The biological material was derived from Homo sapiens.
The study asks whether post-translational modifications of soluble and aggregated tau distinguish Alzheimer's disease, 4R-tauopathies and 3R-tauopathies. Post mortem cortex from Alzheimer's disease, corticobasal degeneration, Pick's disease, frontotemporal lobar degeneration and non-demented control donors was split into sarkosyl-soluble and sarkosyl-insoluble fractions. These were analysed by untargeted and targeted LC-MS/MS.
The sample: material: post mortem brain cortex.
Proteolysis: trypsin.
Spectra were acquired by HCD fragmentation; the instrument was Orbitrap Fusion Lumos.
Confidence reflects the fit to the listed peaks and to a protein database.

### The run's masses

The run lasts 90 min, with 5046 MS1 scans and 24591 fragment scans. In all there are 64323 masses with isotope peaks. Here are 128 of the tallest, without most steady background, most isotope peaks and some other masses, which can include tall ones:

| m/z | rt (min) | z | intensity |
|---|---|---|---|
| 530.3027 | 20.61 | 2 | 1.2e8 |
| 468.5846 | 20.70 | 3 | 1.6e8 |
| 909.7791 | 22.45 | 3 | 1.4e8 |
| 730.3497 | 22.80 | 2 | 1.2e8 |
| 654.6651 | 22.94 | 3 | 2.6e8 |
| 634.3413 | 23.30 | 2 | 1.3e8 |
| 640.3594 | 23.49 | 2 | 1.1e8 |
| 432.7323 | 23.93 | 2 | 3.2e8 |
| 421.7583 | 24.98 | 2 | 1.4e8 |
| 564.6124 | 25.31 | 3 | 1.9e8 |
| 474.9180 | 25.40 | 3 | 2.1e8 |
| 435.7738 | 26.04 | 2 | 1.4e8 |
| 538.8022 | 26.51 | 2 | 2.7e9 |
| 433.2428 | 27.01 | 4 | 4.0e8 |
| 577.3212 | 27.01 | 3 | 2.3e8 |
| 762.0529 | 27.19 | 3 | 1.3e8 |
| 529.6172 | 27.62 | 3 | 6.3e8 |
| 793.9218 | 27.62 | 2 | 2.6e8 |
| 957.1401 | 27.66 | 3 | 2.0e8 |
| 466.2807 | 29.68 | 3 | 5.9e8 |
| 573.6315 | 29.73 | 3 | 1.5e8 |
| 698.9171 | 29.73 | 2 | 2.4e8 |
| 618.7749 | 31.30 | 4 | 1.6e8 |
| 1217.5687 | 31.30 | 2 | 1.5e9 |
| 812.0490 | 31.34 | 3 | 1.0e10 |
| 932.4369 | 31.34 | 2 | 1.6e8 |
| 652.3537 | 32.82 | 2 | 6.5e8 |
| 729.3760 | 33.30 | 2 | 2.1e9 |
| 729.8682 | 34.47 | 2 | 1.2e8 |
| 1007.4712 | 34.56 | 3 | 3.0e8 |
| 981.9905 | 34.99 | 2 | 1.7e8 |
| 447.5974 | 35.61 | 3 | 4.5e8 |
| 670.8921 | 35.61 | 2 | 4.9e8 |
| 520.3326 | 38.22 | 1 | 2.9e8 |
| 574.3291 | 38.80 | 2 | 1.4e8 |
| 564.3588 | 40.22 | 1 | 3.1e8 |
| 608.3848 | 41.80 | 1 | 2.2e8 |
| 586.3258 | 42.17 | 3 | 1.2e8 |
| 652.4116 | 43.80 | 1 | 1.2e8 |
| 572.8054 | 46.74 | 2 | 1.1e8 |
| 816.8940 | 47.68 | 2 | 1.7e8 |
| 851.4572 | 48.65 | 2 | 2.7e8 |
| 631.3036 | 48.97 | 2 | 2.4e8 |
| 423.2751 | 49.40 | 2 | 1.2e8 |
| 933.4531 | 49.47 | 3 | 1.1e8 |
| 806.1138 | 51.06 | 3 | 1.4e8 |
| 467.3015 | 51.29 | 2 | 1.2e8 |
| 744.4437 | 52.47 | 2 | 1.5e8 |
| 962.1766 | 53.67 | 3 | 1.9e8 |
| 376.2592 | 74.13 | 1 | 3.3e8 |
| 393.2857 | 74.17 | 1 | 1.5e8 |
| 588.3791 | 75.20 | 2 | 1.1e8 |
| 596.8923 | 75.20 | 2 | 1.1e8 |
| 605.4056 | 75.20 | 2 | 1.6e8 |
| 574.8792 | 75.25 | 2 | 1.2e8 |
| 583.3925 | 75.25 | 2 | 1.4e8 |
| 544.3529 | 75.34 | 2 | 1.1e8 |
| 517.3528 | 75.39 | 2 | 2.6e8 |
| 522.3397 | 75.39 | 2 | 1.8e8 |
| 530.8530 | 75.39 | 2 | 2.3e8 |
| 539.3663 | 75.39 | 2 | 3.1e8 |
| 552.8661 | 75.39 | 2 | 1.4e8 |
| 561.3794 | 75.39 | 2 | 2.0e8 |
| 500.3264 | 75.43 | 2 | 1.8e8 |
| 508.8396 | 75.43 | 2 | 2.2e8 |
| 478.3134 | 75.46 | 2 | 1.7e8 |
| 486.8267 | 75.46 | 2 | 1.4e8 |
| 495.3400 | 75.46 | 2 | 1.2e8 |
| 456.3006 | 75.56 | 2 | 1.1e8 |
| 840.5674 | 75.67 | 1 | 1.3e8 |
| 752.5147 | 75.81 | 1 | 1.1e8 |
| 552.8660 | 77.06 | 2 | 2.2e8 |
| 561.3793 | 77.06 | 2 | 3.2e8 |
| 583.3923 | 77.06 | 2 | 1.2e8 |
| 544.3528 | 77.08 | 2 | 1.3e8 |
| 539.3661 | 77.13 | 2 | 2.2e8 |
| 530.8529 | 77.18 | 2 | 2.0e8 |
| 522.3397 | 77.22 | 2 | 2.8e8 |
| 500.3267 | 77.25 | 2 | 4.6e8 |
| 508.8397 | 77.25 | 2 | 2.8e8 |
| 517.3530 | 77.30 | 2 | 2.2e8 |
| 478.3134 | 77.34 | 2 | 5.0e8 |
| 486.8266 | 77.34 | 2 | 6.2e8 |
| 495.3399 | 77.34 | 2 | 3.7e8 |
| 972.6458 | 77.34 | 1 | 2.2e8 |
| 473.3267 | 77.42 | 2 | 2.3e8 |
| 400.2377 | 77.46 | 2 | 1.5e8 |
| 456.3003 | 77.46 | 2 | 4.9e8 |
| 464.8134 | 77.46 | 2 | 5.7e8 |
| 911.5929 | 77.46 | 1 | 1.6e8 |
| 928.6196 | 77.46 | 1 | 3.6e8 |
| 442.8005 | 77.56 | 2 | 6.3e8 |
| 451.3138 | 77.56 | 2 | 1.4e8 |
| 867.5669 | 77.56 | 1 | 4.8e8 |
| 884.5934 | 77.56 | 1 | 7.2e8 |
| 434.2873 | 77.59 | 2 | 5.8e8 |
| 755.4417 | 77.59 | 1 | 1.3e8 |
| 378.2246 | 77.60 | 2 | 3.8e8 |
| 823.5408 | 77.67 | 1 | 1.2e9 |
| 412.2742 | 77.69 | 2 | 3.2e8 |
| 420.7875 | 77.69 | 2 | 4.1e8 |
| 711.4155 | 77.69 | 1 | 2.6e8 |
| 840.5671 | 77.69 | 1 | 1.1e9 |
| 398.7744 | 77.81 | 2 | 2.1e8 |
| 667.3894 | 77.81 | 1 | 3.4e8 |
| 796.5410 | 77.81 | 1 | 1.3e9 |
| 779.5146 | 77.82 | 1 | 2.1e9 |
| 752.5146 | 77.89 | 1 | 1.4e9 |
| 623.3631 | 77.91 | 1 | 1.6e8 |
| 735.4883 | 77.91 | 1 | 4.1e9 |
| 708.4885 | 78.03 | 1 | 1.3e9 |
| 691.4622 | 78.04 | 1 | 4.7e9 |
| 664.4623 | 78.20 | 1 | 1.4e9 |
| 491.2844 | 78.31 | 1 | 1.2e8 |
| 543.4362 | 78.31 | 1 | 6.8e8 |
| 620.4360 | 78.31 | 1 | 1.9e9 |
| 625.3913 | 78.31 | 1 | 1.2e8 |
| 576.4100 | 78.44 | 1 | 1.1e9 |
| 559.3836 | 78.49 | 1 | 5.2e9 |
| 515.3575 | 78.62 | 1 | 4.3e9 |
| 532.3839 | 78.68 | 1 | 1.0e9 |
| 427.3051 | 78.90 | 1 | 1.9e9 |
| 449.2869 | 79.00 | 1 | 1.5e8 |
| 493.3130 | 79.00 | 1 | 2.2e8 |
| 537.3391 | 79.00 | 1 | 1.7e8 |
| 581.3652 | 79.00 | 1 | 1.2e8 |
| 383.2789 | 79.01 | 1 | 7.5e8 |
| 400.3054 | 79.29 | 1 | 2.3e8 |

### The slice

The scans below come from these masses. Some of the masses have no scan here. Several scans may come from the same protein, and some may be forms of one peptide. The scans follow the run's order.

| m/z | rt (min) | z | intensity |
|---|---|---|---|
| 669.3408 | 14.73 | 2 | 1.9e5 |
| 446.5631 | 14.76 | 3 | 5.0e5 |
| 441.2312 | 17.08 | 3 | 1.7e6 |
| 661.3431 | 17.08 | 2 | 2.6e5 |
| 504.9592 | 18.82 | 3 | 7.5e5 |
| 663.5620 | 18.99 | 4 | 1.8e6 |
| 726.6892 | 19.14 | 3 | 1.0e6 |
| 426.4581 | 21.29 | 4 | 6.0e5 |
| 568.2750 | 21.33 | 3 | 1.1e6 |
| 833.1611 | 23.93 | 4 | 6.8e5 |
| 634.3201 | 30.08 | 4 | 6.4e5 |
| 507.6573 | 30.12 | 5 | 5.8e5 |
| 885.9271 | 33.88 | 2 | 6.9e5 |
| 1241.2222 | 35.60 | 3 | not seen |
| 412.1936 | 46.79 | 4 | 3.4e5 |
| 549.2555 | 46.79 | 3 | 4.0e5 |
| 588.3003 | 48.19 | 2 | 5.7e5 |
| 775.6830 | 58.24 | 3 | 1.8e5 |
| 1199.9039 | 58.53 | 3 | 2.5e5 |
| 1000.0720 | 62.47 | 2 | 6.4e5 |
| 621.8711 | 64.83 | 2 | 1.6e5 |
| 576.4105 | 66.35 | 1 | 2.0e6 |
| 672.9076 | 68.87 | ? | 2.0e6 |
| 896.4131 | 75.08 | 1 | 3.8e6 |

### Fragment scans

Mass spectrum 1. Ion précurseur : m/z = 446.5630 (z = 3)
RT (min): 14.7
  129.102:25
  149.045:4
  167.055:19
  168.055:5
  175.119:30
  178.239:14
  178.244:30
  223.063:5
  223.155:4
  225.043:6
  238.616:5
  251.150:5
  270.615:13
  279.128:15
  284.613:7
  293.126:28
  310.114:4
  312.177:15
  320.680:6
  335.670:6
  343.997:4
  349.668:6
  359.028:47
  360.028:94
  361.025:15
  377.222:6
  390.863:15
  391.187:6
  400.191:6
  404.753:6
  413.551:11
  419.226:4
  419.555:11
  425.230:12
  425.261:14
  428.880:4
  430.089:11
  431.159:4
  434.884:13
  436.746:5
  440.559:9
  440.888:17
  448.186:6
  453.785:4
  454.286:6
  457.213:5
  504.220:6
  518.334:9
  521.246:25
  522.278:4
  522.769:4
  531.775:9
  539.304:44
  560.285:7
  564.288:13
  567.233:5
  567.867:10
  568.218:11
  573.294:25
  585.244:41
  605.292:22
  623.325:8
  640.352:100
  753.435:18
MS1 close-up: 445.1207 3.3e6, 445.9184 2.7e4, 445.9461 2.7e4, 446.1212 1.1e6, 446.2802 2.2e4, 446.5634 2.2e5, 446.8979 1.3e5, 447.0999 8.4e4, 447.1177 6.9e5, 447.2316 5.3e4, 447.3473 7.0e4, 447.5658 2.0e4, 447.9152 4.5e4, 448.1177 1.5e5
Ions assigned: 175.119 = y1 +R | 312.177 = y2 +H | 425.261 = y3 +L | 539.304 = y4 +N | 640.352 = y5 +T | 320.680 = y5(2+) | 753.435 = y6 +L | 377.222 = y6(2+) | 531.775 = y9(2+) +GDH | 605.292 = y10(2+) +M(+15.99) | 448.186 = b4 | 585.244 = b5 +H | 293.126 = b5(2+) | 349.668 = b6(2+) +L | 400.191 = b7(2+) +T | 457.213 = b8(2+) +N | 522.278 = y4-17 | 623.325 = y5-17 | 436.746 = y7-18(2+) | 522.769 = y9-18(2+) | 573.294 = y10-64(2+) | 431.159 = b4-17 | 521.246 = b5-64 | 567.233 = b5-18 | 568.218 = b5-17 | 284.613 = b5-17(2+) | 391.187 = b7-18(2+) | 425.230 = p-64(3+) | 440.559 = p-18(3+) | 440.888 = p-17(3+) | 223.155 = internal HL-28 | 251.150 = internal HL | 310.114 = internal GDH
Best match: KM(+15.99)GDHLTNLHR - secure, 99%
From: Ferritin light chain (FTL, P02792)

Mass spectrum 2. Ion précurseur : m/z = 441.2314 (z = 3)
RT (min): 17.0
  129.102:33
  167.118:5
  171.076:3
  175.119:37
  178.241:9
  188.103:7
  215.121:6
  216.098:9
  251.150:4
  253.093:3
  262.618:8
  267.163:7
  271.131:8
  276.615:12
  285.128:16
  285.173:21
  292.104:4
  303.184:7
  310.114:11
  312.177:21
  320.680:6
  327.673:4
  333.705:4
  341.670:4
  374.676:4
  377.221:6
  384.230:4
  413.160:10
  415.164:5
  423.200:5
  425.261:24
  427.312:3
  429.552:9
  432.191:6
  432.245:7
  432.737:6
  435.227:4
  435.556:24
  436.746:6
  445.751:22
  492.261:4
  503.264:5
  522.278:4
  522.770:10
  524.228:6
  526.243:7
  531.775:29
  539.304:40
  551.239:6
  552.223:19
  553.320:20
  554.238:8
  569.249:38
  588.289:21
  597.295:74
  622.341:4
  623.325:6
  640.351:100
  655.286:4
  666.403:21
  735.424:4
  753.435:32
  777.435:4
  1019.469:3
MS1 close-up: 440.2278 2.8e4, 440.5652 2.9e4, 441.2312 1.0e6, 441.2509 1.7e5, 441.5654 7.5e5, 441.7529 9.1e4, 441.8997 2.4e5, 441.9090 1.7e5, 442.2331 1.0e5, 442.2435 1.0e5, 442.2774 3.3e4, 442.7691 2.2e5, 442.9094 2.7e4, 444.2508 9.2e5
Compared with scan 1, this peptide measures about 15.99 Da lighter. Shared peaks include scan 1's y2, y3, y4, y5, y5(2+), y6, y6(2+) and y9(2+). Moved by the same mass, divided by the ion's charge: scan 1's b4 to 432.191, b5 to 569.249, b5(2+) to 285.128, b6(2+) to 341.670, y10(2+) to 597.295.
Ions assigned: 175.119 = y1 +R | 312.177 = y2 +H | 425.261 = y3 +L | 539.304 = y4 +N | 640.351 = y5 +T | 320.680 = y5(2+) | 753.435 = y6 +L | 377.221 = y6(2+) | 445.751 = y7(2+) +H | 503.264 = y8(2+) +D | 531.775 = y9(2+) +G | 597.295 = y10(2+) +M | 432.191 = b4 | 569.249 = b5 +H | 285.128 = b5(2+) | 341.670 = b6(2+) +L | 522.278 = y4-17 | 622.341 = y5-18 | 623.325 = y5-17 | 735.424 = y6-18 | 436.746 = y7-18(2+) | 522.770 = y9-18(2+) | 588.289 = y10-18(2+) | 415.164 = b4-17 | 551.239 = b5-18 | 552.223 = b5-17 | 276.615 = b5-17(2+) | 435.227 = p-18(3+) | 435.556 = p-17(3+) | 188.103 = internal TN-28 | 216.098 = internal TN | 251.150 = internal HL | 253.093 = internal DH | 310.114 = internal GDH | 423.200 = internal GDHL
Best match: KMGDHLTNLHR - secure, 99%
From: Ferritin light chain (FTL, P02792)

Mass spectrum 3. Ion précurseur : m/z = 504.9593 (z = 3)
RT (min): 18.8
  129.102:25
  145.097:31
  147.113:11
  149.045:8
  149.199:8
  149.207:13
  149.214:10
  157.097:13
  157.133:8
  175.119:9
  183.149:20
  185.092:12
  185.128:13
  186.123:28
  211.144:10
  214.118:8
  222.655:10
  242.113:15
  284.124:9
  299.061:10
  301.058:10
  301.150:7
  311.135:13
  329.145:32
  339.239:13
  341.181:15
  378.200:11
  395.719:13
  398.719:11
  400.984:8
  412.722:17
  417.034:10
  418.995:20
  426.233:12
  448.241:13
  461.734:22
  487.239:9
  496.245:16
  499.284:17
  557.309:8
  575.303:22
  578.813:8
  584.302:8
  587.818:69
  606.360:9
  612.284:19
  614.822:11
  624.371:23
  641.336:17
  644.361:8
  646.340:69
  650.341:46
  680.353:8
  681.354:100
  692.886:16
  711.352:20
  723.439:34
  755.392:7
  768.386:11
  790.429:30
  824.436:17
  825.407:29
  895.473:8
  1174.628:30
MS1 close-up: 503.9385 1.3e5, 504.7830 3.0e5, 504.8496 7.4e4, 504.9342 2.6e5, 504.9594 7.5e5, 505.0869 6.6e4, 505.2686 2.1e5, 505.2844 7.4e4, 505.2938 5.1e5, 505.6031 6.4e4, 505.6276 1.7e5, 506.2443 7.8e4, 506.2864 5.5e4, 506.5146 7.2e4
Ions assigned: no assignments
Best match: none found

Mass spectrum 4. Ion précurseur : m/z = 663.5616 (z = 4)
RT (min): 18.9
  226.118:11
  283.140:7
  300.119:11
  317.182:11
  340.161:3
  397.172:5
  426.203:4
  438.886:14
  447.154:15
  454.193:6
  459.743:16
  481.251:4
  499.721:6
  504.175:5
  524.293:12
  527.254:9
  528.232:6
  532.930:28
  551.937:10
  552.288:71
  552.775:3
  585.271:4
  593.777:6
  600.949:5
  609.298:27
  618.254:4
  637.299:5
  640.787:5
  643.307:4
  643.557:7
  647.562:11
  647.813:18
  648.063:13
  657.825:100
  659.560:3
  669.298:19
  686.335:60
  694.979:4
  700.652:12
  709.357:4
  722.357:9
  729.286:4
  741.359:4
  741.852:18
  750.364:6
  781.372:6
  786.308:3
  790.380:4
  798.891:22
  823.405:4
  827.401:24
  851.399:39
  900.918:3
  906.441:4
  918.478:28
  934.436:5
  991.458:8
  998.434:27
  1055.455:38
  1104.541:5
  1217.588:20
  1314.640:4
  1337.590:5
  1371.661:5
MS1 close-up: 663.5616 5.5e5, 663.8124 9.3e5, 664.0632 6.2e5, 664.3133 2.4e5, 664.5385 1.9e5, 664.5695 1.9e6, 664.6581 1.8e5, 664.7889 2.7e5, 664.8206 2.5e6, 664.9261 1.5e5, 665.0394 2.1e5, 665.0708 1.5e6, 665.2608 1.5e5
Ions assigned: 317.182 = y3 +P(+15.99)GK | 918.478 = y9 | 459.743 = y9(2+) | 1104.541 = y11 +GE | 552.775 = y11(2+) | 1217.588 = y12 +P(+15.99) | 609.298 = y12(2+) | 1314.640 = y13 +P | 657.825 = y13(2+) | 438.886 = y13(3+) | 1371.661 = y14 +G | 686.335 = y14(2+) | 750.364 = y15(2+) +Q | 798.891 = y16(2+) +P | 532.930 = y16(3+) | 827.401 = y17(2+) +G | 551.937 = y17(3+) | 900.918 = y18(2+) +M(+15.99) | 600.949 = y18(3+) | 700.652 = y21(3+) +P(+15.99)GE | 481.251 = b5 | 552.288 = b6 +A | 722.357 = b8 +P(+15.99)G | 851.399 = b9 +E | 426.203 = b9(2+) | 998.434 = b10 +M(+15.99) | 499.721 = b10(2+) | 1055.455 = b11 +G | 528.232 = b11(2+) | 640.787 = b13(2+) +PQ | 1337.590 = b14 +G | 669.298 = b14(2+) | 741.359 = y15-18(2+) | 741.852 = y15-17(2+) | 790.380 = y16-17(2+) | 934.436 = b10-64 | 991.458 = b11-64 | 524.293 = a6 | 823.405 = a9 | 647.562 = p-64(4+) | 226.118 = internal PQ | 283.140 = internal GPQ | 300.119 = internal P(+15.99)GE | 340.161 = internal GPQG | 397.172 = internal PP(+15.99)GE | 447.154 = internal P(+15.99)GEM(+15.99) | 504.175 = internal P(+15.99)GEM(+15.99)G | 647.813 = p-64(4+) 13C | 648.063 = p-64(4+) 13C2
Best match: RGPP(+15.99)GAP(+15.99)GEM(+15.99)GPQGPP(+15.99)GEP(+15.99)GFRGAP(+15.99)GK - favoured, 65%
From: Collagen alpha-2(IV) chain (COL4A2, P08572), if the peptide is right

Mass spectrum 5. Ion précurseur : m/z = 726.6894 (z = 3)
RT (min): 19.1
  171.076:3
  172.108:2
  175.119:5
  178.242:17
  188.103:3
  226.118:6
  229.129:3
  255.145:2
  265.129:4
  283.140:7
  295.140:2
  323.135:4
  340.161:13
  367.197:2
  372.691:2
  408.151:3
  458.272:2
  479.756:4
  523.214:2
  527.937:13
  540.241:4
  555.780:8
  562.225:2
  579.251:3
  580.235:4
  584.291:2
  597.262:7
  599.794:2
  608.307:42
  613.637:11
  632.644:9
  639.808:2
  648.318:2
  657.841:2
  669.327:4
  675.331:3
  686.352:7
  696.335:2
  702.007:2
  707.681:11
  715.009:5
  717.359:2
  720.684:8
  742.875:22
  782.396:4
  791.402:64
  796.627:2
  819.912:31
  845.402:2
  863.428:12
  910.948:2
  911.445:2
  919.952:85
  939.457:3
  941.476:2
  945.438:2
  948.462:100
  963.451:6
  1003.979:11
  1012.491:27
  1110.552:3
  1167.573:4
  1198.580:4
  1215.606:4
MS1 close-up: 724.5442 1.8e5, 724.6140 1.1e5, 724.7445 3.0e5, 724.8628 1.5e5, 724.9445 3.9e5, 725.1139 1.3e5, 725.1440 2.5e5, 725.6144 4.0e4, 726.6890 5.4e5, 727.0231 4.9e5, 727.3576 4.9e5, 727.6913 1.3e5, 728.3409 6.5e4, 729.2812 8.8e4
Ions assigned: 175.119 = y1 +R | 458.272 = y4 +P(+15.99)GL | 479.756 = y9(2+) | 1215.606 = y12 +P(+15.99)GS | 608.307 = y12(2+) | 657.841 = y13(2+) +V | 686.352 = y14(2+) +G | 742.875 = y15(2+) +P(+15.99) | 791.402 = y16(2+) +P | 819.912 = y17(2+) +G | 863.428 = y18(2+) +S | 919.952 = y19(2+) +P(+15.99) | 948.462 = y20(2+) +G | 632.644 = y20(3+) | 1012.491 = y21(2+) +Q | 675.331 = y21(3+) | 707.681 = y22(3+) +P | 283.140 = b3 +GPQ | 340.161 = b4 +G | 540.241 = b6 +P(+15.99)S | 597.262 = b7 +G | 963.451 = b11 | 941.476 = y9-17 | 1198.580 = y12-17 | 599.794 = y12-17(2+) | 782.396 = y16-18(2+) | 910.948 = y19-18(2+) | 911.445 = y19-17(2+) | 939.457 = y20-18(2+) | 1003.979 = y21-17(2+) | 265.129 = b3-18 | 323.135 = b4-17 | 523.214 = b6-17 | 579.251 = b7-18 | 580.235 = b7-17 | 945.438 = b11-18 | 255.145 = a3 | 720.684 = p-18(3+) | 171.076 = internal GP(+15.99) | 226.118 = internal PQ | 367.197 = internal PP(+15.99)GV
Best match: GPQGP(+15.99)SGPP(+15.99)GVP(+15.99)GSP(+15.99)GSSRP(+15.99)GLR - favoured, 75%
From: Collagen alpha-3(IV) chain (COL4A3, Q01955), if the peptide is right

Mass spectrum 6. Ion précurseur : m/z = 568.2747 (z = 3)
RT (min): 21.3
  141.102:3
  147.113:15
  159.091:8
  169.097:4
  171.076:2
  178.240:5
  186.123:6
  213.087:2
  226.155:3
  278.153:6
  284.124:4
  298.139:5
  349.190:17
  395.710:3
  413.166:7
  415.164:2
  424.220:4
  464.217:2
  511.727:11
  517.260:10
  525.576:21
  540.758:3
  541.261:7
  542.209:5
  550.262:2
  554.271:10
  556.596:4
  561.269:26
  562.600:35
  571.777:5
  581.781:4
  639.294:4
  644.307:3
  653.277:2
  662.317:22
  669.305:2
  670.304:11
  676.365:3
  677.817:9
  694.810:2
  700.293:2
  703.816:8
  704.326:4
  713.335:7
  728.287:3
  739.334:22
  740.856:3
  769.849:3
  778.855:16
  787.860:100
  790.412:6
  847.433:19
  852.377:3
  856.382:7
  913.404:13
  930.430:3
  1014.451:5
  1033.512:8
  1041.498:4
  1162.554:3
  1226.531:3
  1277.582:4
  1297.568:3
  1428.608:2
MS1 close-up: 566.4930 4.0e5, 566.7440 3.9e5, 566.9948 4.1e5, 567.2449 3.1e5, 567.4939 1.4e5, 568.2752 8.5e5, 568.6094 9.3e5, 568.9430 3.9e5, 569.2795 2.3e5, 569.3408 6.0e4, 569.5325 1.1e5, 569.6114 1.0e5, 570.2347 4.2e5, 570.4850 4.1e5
Ions assigned: 147.113 = y1 +K | 278.153 = y2 +M | 349.190 = y3 +A | 464.217 = y4 +D | 561.269 = y5 +P | 662.317 = y6 +T | 790.412 = y7 +K | 395.710 = y7(2+) | 847.433 = y8 +G | 424.220 = y8(2+) | 1033.512 = y9 +W | 517.260 = y9(2+) | 1162.554 = y10 +E | 581.781 = y10(2+) | 1277.582 = y11 +D | 639.294 = y11(2+) | 703.816 = y12(2+) +E | 739.334 = y13(2+) +A | 787.860 = y14(2+) +P | 525.576 = y14(3+) | 226.155 = b2 +KP | 541.261 = b5 +AED | 670.304 = b6 +E | 856.382 = b7 +W | 913.404 = b8 +G | 1041.498 = b9 +K | 571.777 = b10(2+) +T | 677.817 = b12(2+) +PD | 713.335 = b13(2+) +A | 778.855 = b14(2+) +M | 644.307 = y6-18 | 694.810 = y12-18(2+) | 653.277 = b6-17 | 669.305 = b12-17(2+) | 704.326 = b13-18(2+) | 769.849 = b14-18(2+) | 562.600 = p-17(3+) | 141.102 = internal PA-28 | 169.097 = internal PA | 186.123 = internal GK | 213.087 = internal PD | 284.124 = internal PDA | 298.139 = internal PAE | 413.166 = internal PAED | 415.164 = internal PDAM | 542.209 = internal PAEDE | 728.287 = internal PAEDEW | 159.091 = imm(W)
Best match: KPAEDEWGKTPDAMK - secure, 99%
From: Ferritin light chain (FTL, P02792)

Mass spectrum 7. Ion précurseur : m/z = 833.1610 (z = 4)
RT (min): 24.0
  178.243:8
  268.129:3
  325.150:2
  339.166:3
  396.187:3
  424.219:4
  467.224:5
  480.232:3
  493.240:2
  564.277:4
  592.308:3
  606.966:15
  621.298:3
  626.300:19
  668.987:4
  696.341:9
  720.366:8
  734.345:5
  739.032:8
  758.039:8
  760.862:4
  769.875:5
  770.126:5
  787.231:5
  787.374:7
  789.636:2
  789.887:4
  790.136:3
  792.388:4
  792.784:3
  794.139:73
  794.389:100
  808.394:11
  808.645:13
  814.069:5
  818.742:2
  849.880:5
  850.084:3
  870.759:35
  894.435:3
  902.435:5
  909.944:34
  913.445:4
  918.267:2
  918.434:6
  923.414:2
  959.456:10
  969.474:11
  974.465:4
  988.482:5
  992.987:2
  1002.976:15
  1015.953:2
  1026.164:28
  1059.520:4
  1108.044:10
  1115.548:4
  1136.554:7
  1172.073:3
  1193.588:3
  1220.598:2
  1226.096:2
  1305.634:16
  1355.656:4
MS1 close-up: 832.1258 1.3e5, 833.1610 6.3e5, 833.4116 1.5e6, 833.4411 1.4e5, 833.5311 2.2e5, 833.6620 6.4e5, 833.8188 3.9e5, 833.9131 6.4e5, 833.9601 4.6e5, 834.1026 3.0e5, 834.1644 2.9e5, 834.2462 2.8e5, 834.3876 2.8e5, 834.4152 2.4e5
Ions assigned: 626.300 = y6 | 696.341 = y14(2+) | 760.862 = y15(2+) +E | 909.944 = y18(2+) +P(+15.99)GK | 606.966 = y18(3+) | 974.465 = y19(2+) +E | 1002.976 = y20(2+) +G | 668.987 = y20(3+) | 1059.520 = y21(2+) +L | 1108.044 = y22(2+) +P | 739.032 = y22(3+) | 1136.554 = y23(2+) +G | 758.039 = y23(3+) | 1172.073 = y24(2+) +A | 1220.598 = y25(2+) +P | 814.069 = y25(3+) | 1305.634 = y27(2+) +P(+15.99)G | 870.759 = y27(3+) | 894.435 = y28(3+) +A | 913.445 = y29(3+) +G | 969.474 = y31(3+) +PA | 988.482 = y32(3+) +G | 1026.164 = y33(3+) +P(+15.99) | 769.875 = y33(4+) | 794.139 = y34(4+) +P | 808.394 = y35(4+) +G | 424.219 = b5 | 592.308 = b7 +PA | 720.366 = b9 +GA | 1115.548 = b14 | 268.129 = internal GPP(+15.99) | 325.150 = internal GPP(+15.99)G | 339.166 = internal P(+15.99)GPA | 396.187 = internal P(+15.99)GPAG | 467.224 = internal P(+15.99)GPAGA | 493.240 = internal PP(+15.99)GPAG | 770.126 = y33(4+) 13C | 794.389 = y34(4+) 13C | 808.645 = y35(4+) 13C
Best match: VGPP(+15.99)GPAGAP(+15.99)GPAGPLGEP(+15.99)GKEGPP(+15.99)GLRGDP(+15.99)GSHGR - outside chance, 35%
From: Collagen alpha-2(V) chain (COL5A2, P05997), if the peptide is right

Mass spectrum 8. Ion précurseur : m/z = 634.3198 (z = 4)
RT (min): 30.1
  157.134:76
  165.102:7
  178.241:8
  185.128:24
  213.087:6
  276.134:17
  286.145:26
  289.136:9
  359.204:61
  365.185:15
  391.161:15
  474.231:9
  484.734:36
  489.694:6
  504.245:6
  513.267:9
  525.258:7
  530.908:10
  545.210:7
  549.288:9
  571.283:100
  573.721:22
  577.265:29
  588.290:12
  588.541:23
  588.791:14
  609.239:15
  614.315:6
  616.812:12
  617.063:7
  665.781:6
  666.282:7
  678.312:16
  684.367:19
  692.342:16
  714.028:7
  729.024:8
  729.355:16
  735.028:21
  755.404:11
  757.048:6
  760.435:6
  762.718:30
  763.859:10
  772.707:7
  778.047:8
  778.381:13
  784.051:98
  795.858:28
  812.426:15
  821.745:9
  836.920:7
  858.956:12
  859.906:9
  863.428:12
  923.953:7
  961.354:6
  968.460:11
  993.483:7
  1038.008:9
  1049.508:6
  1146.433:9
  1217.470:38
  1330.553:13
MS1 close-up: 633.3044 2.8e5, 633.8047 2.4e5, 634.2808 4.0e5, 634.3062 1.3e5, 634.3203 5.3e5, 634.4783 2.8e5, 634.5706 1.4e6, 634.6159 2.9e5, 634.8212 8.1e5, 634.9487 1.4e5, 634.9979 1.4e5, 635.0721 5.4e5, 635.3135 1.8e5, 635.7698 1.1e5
Ions assigned: 365.185 = y3 +AM(+15.99)K | 577.265 = y5 +PD | 289.136 = y5(2+) | 678.312 = y6 +T | 863.428 = y8 +GK | 1049.508 = y9 +W | 525.258 = y9(2+) | 795.858 = y14(2+) | 530.908 = y14(3+) | 859.906 = y15(2+) +K | 923.953 = y16(2+) +K | 1038.008 = y18(2+) +DI | 692.342 = y18(3+) | 735.028 = y19(3+) +Q | 784.051 = y20(3+) +F | 588.290 = y20(4+) | 821.745 = y21(3+) +L | 185.128 = b2 +AL | 513.267 = y5-64 | 614.315 = y6-64 | 763.859 = y14-64(2+) | 157.134 = a2 | 391.161 = internal FQD | 504.245 = internal LFQD | 588.541 = y20(4+) 13C | 588.791 = y20(4+) 13C2
Best match: ALFQDIKKPAEDEWGKTPDAM(+15.99)K - secure, 99%
From: Ferritin light chain (FTL, P02792)

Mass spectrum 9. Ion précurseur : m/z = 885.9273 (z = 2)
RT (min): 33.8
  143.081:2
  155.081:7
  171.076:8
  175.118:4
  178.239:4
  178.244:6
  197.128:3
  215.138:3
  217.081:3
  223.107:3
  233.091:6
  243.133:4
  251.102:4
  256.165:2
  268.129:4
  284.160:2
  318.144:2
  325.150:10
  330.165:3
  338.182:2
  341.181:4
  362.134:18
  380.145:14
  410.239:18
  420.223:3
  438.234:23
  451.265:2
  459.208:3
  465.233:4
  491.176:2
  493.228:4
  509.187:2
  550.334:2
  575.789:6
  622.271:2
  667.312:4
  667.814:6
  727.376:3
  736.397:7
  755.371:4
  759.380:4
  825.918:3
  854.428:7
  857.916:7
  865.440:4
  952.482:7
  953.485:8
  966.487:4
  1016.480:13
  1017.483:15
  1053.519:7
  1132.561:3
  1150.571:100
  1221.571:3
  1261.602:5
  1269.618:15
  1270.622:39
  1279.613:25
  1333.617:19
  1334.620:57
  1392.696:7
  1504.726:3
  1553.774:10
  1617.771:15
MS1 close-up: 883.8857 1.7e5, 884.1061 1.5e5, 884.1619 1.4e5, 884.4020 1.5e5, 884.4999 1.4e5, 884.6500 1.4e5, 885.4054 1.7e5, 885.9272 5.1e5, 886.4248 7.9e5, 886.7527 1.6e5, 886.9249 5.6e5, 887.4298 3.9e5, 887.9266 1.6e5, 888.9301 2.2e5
Ions assigned: 175.118 = y1 +R | 759.380 = y7 | 1016.480 = y10 +P(+15.99)GS | 1333.617 = y13 +P(+15.99)GF | 667.312 = y13(2+) | 155.081 = b2 +GP | 268.129 = b3 +P(+15.99) | 325.150 = b4 +G | 438.234 = b5 +L | 755.371 = b8 +P(+15.99)GF | 952.482 = y10-64 | 1269.618 = y13-64 | 420.223 = b5-18 | 410.239 = a5 | 727.376 = a8 | 284.160 = internal P(+15.99)GL | 318.144 = internal P(+15.99)GF | 341.181 = internal GLP(+15.99)G | 953.485 = y10-64 13C | 1017.483 = y10 13C
Best match: GPP(+15.99)GLP(+15.99)GFP(+15.99)GSP(+15.99)GPM(+15.99)GIR - outside chance, 25% / GPP(+15.99)GLP(+15.99)GFP(+15.99)GSP(+15.99)GP(+15.99)MGIR - outside chance, 10%
From: Collagen alpha-3(IV) chain (COL4A3, Q01955), if the peptide is right

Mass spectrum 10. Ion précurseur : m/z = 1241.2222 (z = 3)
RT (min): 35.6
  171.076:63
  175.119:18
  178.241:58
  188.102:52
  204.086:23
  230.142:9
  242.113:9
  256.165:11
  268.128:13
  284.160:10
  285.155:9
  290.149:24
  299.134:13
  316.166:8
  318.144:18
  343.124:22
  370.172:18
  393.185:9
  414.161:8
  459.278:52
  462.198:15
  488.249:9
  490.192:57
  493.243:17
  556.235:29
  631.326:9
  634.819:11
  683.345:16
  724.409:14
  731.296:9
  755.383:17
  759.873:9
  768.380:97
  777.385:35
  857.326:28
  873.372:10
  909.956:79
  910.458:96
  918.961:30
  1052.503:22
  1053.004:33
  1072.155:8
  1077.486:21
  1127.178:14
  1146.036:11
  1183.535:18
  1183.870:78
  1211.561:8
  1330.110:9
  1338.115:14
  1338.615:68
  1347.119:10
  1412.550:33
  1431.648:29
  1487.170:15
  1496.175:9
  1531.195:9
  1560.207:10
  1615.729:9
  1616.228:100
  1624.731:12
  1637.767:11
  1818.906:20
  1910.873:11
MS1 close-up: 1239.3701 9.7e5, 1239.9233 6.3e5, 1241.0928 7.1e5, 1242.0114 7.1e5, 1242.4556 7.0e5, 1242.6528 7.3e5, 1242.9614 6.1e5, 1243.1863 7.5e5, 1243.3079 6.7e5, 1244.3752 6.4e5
Ions assigned: 175.119 = y1 +R | 459.278 = y3 +QR | 230.142 = y3(2+) | 631.326 = y5 +GD | 316.166 = y5(2+) | 777.385 = y15(2+) | 918.961 = y18(2+) +P(+15.99)GL | 1496.175 = y30(2+) | 1560.207 = y32(2+) +GA | 1183.870 = y36(3+) | 343.124 = b4 | 490.192 = b5 +F | 731.296 = b8 +P(+15.99)GA | 393.185 = y7-18(2+) | 493.243 = y9-18(2+) | 634.819 = y12-18(2+) | 683.345 = y13-18(2+) | 768.380 = y15-18(2+) | 1818.906 = y18-18 | 909.956 = y18-18(2+) | 1330.110 = y27-18(2+) | 1487.170 = y30-18(2+) | 462.198 = a5 | 171.076 = internal P(+15.99)G | 242.113 = internal P(+15.99)GA | 268.128 = internal P(+15.99)GP | 284.160 = internal P(+15.99)GL | 318.144 = internal P(+15.99)GF | 370.172 = internal P(+15.99)GAQ | 556.235 = internal P(+15.99)GAQGE | 910.458 = y18-18(2+) 13C
Best match: GDP(+15.99)GFP(+15.99)GAQGEP(+15.99)GSQGEPGDP(+15.99)GLP(+15.99)GPP(+15.99)GLSIGDGDQRR - outside chance, 20% / GDP(+15.99)GFP(+15.99)GAQGEPGSQGEP(+15.99)GDP(+15.99)GLP(+15.99)GPP(+15.99)GLSIGDGDQRR - outside chance, 15%
From: Collagen alpha-2(IV) chain (COL4A2, P08572), if the peptide is right

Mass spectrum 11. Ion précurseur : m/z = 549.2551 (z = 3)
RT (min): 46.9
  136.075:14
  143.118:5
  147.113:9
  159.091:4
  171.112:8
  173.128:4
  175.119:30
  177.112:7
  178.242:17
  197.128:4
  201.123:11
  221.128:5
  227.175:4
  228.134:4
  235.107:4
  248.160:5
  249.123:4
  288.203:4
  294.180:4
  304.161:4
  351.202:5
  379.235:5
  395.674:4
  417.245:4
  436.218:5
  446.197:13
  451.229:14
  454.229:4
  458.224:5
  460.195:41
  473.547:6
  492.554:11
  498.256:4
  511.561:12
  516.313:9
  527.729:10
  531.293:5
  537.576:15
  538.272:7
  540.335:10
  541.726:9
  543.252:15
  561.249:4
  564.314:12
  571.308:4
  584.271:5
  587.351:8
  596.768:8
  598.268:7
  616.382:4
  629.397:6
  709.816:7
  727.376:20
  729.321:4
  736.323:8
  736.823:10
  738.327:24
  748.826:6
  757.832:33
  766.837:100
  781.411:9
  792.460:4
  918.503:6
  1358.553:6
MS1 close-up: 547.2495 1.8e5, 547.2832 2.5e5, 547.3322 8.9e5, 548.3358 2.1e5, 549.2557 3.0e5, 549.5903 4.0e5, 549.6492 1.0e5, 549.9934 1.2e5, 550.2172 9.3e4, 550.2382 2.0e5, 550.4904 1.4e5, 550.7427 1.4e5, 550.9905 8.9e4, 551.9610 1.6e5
Ions assigned: 175.119 = y1 +R | 304.161 = y2 +E | 451.229 = y3 +F | 564.314 = y4 +L | 727.376 = y5 +Y | 561.249 = y9(2+) | 596.768 = y10(2+) +A | 709.816 = y12(2+) +PE | 473.547 = y12(3+) | 738.327 = y13(2+) +G | 492.554 = y13(3+) | 766.837 = y14(2+) +G | 511.561 = y14(3+) | 171.112 = b2 +LG | 228.134 = b3 +G | 454.229 = b5 +PE | 729.321 = y13-18(2+) | 757.832 = y14-18(2+) | 436.218 = b5-18 | 143.118 = a2 | 543.252 = p-18(3+) | 136.075 = imm(Y)
Best match: LGGPEAGLGEYLFER, carrying a calcium ion in place of two protons (+37.947 Da) at an undetermined site - probable, 90%
From: Ferritin light chain (FTL, P02792)

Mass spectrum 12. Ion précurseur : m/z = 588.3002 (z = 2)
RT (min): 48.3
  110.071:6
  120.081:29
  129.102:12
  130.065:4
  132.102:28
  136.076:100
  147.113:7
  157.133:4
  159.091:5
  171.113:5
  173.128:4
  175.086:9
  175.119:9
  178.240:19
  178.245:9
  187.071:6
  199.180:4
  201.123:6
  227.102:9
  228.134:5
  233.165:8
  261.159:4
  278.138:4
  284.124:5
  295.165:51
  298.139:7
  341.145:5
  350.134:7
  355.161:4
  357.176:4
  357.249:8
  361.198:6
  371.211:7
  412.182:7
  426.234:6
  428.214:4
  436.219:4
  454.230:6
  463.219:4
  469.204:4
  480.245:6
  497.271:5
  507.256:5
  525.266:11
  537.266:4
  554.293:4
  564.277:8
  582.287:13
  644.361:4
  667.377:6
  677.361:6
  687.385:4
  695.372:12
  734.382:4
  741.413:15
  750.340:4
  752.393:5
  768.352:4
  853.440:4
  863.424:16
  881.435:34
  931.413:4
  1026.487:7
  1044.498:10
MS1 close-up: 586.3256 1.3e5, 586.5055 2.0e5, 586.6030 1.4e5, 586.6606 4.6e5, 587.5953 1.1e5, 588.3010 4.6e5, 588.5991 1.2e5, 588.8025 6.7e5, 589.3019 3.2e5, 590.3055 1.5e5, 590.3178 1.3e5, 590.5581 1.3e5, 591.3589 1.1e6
Relative to scan 11, this peptide measures about 470.16 Da lighter. Shared peaks include scan 11's b2, b3 and b5.
Ions assigned: 132.102 = y1 +L | 295.165 = y2 +Y | 171.113 = b2 +LG | 228.134 = b3 +G | 454.230 = b5 +PE | 525.266 = b6 +A | 582.287 = b7 +G | 695.372 = b8 +L | 752.393 = b9 +G | 881.435 = b10 +E | 1044.498 = b11 +Y | 463.219 = y4-18 | 436.219 = b5-18 | 507.256 = b6-18 | 564.277 = b7-18 | 677.361 = b8-18 | 734.382 = b9-18 | 863.424 = b10-18 | 1026.487 = b11-18 | 426.234 = a5 | 497.271 = a6 | 554.293 = a7 | 667.377 = a8 | 853.440 = a10 | 187.071 = internal GE | 227.102 = internal PE | 284.124 = internal GPE | 298.139 = internal PEA | 341.145 = internal GGPE | 350.134 = internal GEY | 355.161 = internal GPEA | 357.176 = internal GLGE | 136.076 = imm(Y)
Best match: LGGPEAGLGEYL - secure, 99%
From: Ferritin light chain (FTL, P02792)

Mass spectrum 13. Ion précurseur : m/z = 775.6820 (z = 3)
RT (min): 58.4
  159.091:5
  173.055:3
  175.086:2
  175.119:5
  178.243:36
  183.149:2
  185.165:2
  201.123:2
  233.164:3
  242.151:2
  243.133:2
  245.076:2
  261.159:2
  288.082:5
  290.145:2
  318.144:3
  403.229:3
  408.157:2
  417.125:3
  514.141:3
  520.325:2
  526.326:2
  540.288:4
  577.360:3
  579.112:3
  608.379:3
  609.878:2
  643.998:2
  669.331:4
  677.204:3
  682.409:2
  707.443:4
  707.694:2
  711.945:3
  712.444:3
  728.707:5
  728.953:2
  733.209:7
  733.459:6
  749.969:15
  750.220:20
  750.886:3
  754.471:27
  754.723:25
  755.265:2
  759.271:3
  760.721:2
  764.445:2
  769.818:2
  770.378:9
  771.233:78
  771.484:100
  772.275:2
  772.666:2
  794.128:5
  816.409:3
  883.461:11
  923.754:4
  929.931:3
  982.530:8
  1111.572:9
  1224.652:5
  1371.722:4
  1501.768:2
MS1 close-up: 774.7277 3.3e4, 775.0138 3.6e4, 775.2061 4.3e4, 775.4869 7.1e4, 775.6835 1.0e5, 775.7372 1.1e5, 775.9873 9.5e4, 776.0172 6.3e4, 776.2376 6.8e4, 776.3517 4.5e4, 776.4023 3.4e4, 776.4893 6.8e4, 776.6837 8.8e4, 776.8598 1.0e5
Ions assigned: 175.119 = y1 +R | 290.145 = y2 +D | 403.229 = y3 +L | 540.288 = y4 +H | 669.331 = y5 +E | 770.378 = y6 +T | 883.461 = y7 +L | 982.530 = y8 +V | 1111.572 = y9 +E | 1224.652 = y10 +L | 1371.722 = y11 +F | 750.886 = y12(2+) +E | 816.409 = y13(2+) +M | 173.055 = b2 +N(+0.98)G | 288.082 = b3 +D | 417.125 = b4 +E | 514.141 = b5-17 | 677.204 = b6-17
Best match: N(+0.98)GDENYMEFLEVLTEHLDR - probable, 95%
From: Solute carrier family 12 member 5 (SLC12A5, Q9H2X9)

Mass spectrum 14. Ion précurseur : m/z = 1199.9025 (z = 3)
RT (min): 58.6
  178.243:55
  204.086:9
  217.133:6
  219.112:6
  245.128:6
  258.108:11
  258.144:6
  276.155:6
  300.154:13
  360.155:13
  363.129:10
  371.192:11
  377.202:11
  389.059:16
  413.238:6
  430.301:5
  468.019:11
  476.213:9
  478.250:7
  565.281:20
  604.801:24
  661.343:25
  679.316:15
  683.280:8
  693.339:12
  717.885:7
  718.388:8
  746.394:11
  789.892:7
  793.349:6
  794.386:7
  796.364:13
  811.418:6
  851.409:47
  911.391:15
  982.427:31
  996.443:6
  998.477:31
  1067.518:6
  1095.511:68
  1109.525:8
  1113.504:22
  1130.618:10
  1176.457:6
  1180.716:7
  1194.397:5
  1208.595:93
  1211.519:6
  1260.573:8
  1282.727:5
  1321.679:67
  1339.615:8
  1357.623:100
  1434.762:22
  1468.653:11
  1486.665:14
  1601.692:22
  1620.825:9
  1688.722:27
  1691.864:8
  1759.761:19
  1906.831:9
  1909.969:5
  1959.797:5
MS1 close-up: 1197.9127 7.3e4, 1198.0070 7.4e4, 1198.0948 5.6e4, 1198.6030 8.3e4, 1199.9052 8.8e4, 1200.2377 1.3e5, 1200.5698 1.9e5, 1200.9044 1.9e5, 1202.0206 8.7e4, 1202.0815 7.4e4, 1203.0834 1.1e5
Ions assigned: 276.155 = y2 +EK | 377.202 = y3 +T | 478.250 = y4 +T | 565.281 = y5 +S | 693.339 = y6 +Q | 794.386 = y7 +T | 851.409 = y8 +G | 998.477 = y9 +F | 1113.504 = y10 +D | 1260.573 = y11 +F | 1357.623 = y12 +P | 679.316 = y12(2+) | 1486.665 = y13 +E | 1601.692 = y14 +D | 1688.722 = y15 +S | 1759.761 = y16 +A | 1906.831 = y17 +F | 360.155 = b3 +VME | 683.280 = b6 +DAH | 796.364 = b7 +L | 911.391 = b8 +D | 982.427 = b9 +A | 1095.511 = b10 +I | 1208.595 = b11 +L | 604.801 = b11(2+) | 1321.679 = b12 +I | 661.343 = b12(2+) | 1434.762 = b13 +L | 717.885 = b13(2+) | 746.394 = b14(2+) +G | 1620.825 = b15 +E | 1691.864 = b16 +A | 1909.969 = b18 +FA | 258.144 = y2-18 | 1339.615 = y12-18 | 1468.653 = y13-18 | 1067.518 = a10 | 217.133 = internal PF-28 | 219.112 = internal AF | 245.128 = internal PF | 258.108 = internal GEA | 300.154 = internal LDA | 371.192 = internal LGEA | 413.238 = internal LDAI | 718.388 = b13(2+) 13C
Best match: VMEDAHLDAILILGEAFASDEPFDFGTQSTTEK - secure, 99%
From: Atypical kinase COQ8A, mitochondrial (COQ8A, Q8NI60)

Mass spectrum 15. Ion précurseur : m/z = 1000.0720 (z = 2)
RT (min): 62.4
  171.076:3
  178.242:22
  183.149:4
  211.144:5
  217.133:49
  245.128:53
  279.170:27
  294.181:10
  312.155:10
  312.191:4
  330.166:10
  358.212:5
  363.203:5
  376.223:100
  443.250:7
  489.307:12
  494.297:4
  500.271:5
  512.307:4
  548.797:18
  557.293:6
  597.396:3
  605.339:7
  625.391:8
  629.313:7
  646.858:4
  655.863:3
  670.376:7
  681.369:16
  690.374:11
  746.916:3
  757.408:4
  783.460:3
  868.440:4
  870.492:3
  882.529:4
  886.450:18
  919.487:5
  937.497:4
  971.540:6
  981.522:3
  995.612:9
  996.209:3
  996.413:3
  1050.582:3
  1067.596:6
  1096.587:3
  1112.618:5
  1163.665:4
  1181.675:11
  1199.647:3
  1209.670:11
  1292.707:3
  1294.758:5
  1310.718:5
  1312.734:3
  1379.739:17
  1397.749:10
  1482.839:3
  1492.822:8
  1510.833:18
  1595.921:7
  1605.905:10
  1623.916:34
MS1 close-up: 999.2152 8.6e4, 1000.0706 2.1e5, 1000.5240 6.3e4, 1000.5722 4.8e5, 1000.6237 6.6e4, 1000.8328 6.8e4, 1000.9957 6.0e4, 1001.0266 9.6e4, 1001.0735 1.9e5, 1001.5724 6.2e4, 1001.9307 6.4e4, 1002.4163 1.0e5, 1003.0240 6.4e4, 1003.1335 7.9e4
Ions assigned: 279.170 = y2 +FL | 376.223 = y3 +P | 489.307 = y4 +L | 330.166 = b3 +DTL | 443.250 = b4 +L | 500.271 = b5 +G | 629.313 = b6 +E | 757.408 = b7 +K | 886.450 = b8 +E | 1096.587 = b10 +LP | 548.797 = b10(2+) | 1209.670 = b11 +L | 605.339 = b11(2+) | 1310.718 = b12 +T | 655.863 = b12(2+) | 1397.749 = b13 +S | 1510.833 = b14 +L | 1623.916 = b15 +L | 358.212 = y3-18 | 1482.839 = y13-17 | 312.155 = b3-18 | 868.440 = b8-18 | 981.522 = b9-18 | 1292.707 = b12-18 | 646.858 = b12-18(2+) | 1379.739 = b13-18 | 690.374 = b13-18(2+) | 1492.822 = b14-18 | 746.916 = b14-18(2+) | 1605.905 = b15-18 | 1181.675 = a11 | 1595.921 = a15 | 183.149 = internal LP-28 | 211.144 = internal LP | 217.133 = internal PF-28 | 245.128 = internal PF | 294.181 = internal PLT-18 | 312.191 = internal PLT | 512.307 = internal PLTSL | 625.391 = internal PLTSLL
Best match: DTLLGEKELPLTSLLPFL - secure, 99%
From: C2 calcium-dependent domain-containing protein 4C (C2CD4C, Q8TF44)

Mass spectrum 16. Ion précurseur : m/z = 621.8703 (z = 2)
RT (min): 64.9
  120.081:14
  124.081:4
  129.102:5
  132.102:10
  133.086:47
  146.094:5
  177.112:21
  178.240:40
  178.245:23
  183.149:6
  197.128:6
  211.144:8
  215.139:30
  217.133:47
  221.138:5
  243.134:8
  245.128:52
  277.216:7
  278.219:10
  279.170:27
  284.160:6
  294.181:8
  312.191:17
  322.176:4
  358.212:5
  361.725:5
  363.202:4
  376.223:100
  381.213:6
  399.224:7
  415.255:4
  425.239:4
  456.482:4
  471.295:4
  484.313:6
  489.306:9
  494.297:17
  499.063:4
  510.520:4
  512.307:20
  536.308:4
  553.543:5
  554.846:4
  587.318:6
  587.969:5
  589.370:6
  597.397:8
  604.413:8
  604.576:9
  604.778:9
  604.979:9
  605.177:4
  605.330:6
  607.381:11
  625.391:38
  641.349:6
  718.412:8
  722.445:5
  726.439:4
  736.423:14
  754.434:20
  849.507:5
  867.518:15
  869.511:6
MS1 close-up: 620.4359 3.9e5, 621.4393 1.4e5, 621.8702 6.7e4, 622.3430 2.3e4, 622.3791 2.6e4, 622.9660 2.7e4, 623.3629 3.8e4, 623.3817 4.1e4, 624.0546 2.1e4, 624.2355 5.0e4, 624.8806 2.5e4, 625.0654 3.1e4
Relative to scan 15, the neutral mass is about 756.40 Da lighter. Recurring here: scan 15's y2, y3 and y4. Shifted by that mass: scan 15's b13 to 641.349 (b6 here), b14 to 754.434 (b7 here), b15 to 867.518 (b8 here).
Ions assigned: 132.102 = y1 +L | 279.170 = y2 +F | 376.223 = y3 +P | 489.306 = y4 +L | 243.134 = b2 +EL | 641.349 = b6 | 754.434 = b7 +L | 867.518 = b8 +L | 358.212 = y3-18 | 471.295 = y4-18 | 322.176 = b3-18 | 536.308 = b5-18 | 736.423 = b7-18 | 849.507 = b8-18 | 215.139 = a2 | 312.191 = a3 | 726.439 = a7 | 399.224 = internal PLTS | 415.255 = internal LTSL | 512.307 = internal PLTSL | 625.391 = internal PLTSLL | 120.081 = imm(F)
Best match: ELPLTSLLPFL - secure, 99%
From: C2 calcium-dependent domain-containing protein 4C (C2CD4C, Q8TF44)

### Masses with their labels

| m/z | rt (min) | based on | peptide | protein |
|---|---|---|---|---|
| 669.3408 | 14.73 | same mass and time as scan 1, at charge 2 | KM(+15.99)GDHLTNLHR | FTL |
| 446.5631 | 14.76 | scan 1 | KM(+15.99)GDHLTNLHR | FTL |
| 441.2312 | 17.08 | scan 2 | KMGDHLTNLHR | FTL |
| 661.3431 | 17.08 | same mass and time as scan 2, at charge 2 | KMGDHLTNLHR | FTL |
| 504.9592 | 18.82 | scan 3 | not assigned | - |
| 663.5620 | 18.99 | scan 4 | RGPP(+15.99)GAP(+15.99)GEM(+15.99)GPQGPP(+15.99)GEP(+15.99)GFRGAP(+15.99)GK (uncertain) | COL4A2, if the peptide is right |
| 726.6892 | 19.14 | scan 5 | GPQGP(+15.99)SGPP(+15.99)GVP(+15.99)GSP(+15.99)GSSRP(+15.99)GLR (uncertain) | COL4A3, if the peptide is right |
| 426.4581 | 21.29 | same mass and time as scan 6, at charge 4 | KPAEDEWGKTPDAMK | FTL |
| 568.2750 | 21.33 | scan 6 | KPAEDEWGKTPDAMK | FTL |
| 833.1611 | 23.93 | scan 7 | VGPP(+15.99)GPAGAP(+15.99)GPAGPLGEP(+15.99)GKEGPP(+15.99)GLRGDP(+15.99)GSHGR (only a guess) | COL5A2, if the peptide is right |
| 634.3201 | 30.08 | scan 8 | ALFQDIKKPAEDEWGKTPDAM(+15.99)K | FTL |
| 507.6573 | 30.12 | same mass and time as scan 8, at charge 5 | ALFQDIKKPAEDEWGKTPDAM(+15.99)K | FTL |
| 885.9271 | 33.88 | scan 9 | GPP(+15.99)GLP(+15.99)GFP(+15.99)GSP(+15.99)GPM(+15.99)GIR (only a guess) | COL4A3, if the peptide is right |
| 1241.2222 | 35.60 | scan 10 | GDP(+15.99)GFP(+15.99)GAQGEP(+15.99)GSQGEPGDP(+15.99)GLP(+15.99)GPP(+15.99)GLSIGDGDQRR (only a guess) | COL4A2, if the peptide is right |
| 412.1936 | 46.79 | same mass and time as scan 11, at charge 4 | LGGPEAGLGEYLFER plus a calcium ion in place of two protons (+37.947 Da), site not determined | FTL |
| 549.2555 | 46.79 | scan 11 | LGGPEAGLGEYLFER and a calcium ion in place of two protons (+37.947 Da), position not fixed by the fragments | FTL |
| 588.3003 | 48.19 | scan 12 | LGGPEAGLGEYL | FTL |
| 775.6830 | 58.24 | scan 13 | N(+0.98)GDENYMEFLEVLTEHLDR | SLC12A5 |
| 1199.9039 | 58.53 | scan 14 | VMEDAHLDAILILGEAFASDEPFDFGTQSTTEK | COQ8A |
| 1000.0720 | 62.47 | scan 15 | DTLLGEKELPLTSLLPFL | C2CD4C |
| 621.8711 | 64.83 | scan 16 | ELPLTSLLPFL | C2CD4C |
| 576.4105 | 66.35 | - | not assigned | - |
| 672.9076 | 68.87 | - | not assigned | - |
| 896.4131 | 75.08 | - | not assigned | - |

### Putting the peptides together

- Scans 1, 2, 6, 8, 11 and 12: 5 peptides of Ferritin light chain (FTL, P02792). These scans cover residues 77-98 and 144-169 of its 175 residues.
- Scans 15 and 16: 2 peptides of C2 calcium-dependent domain-containing protein 4C (C2CD4C, Q8TF44). These scans cover residues 404-421 of its 421 residues.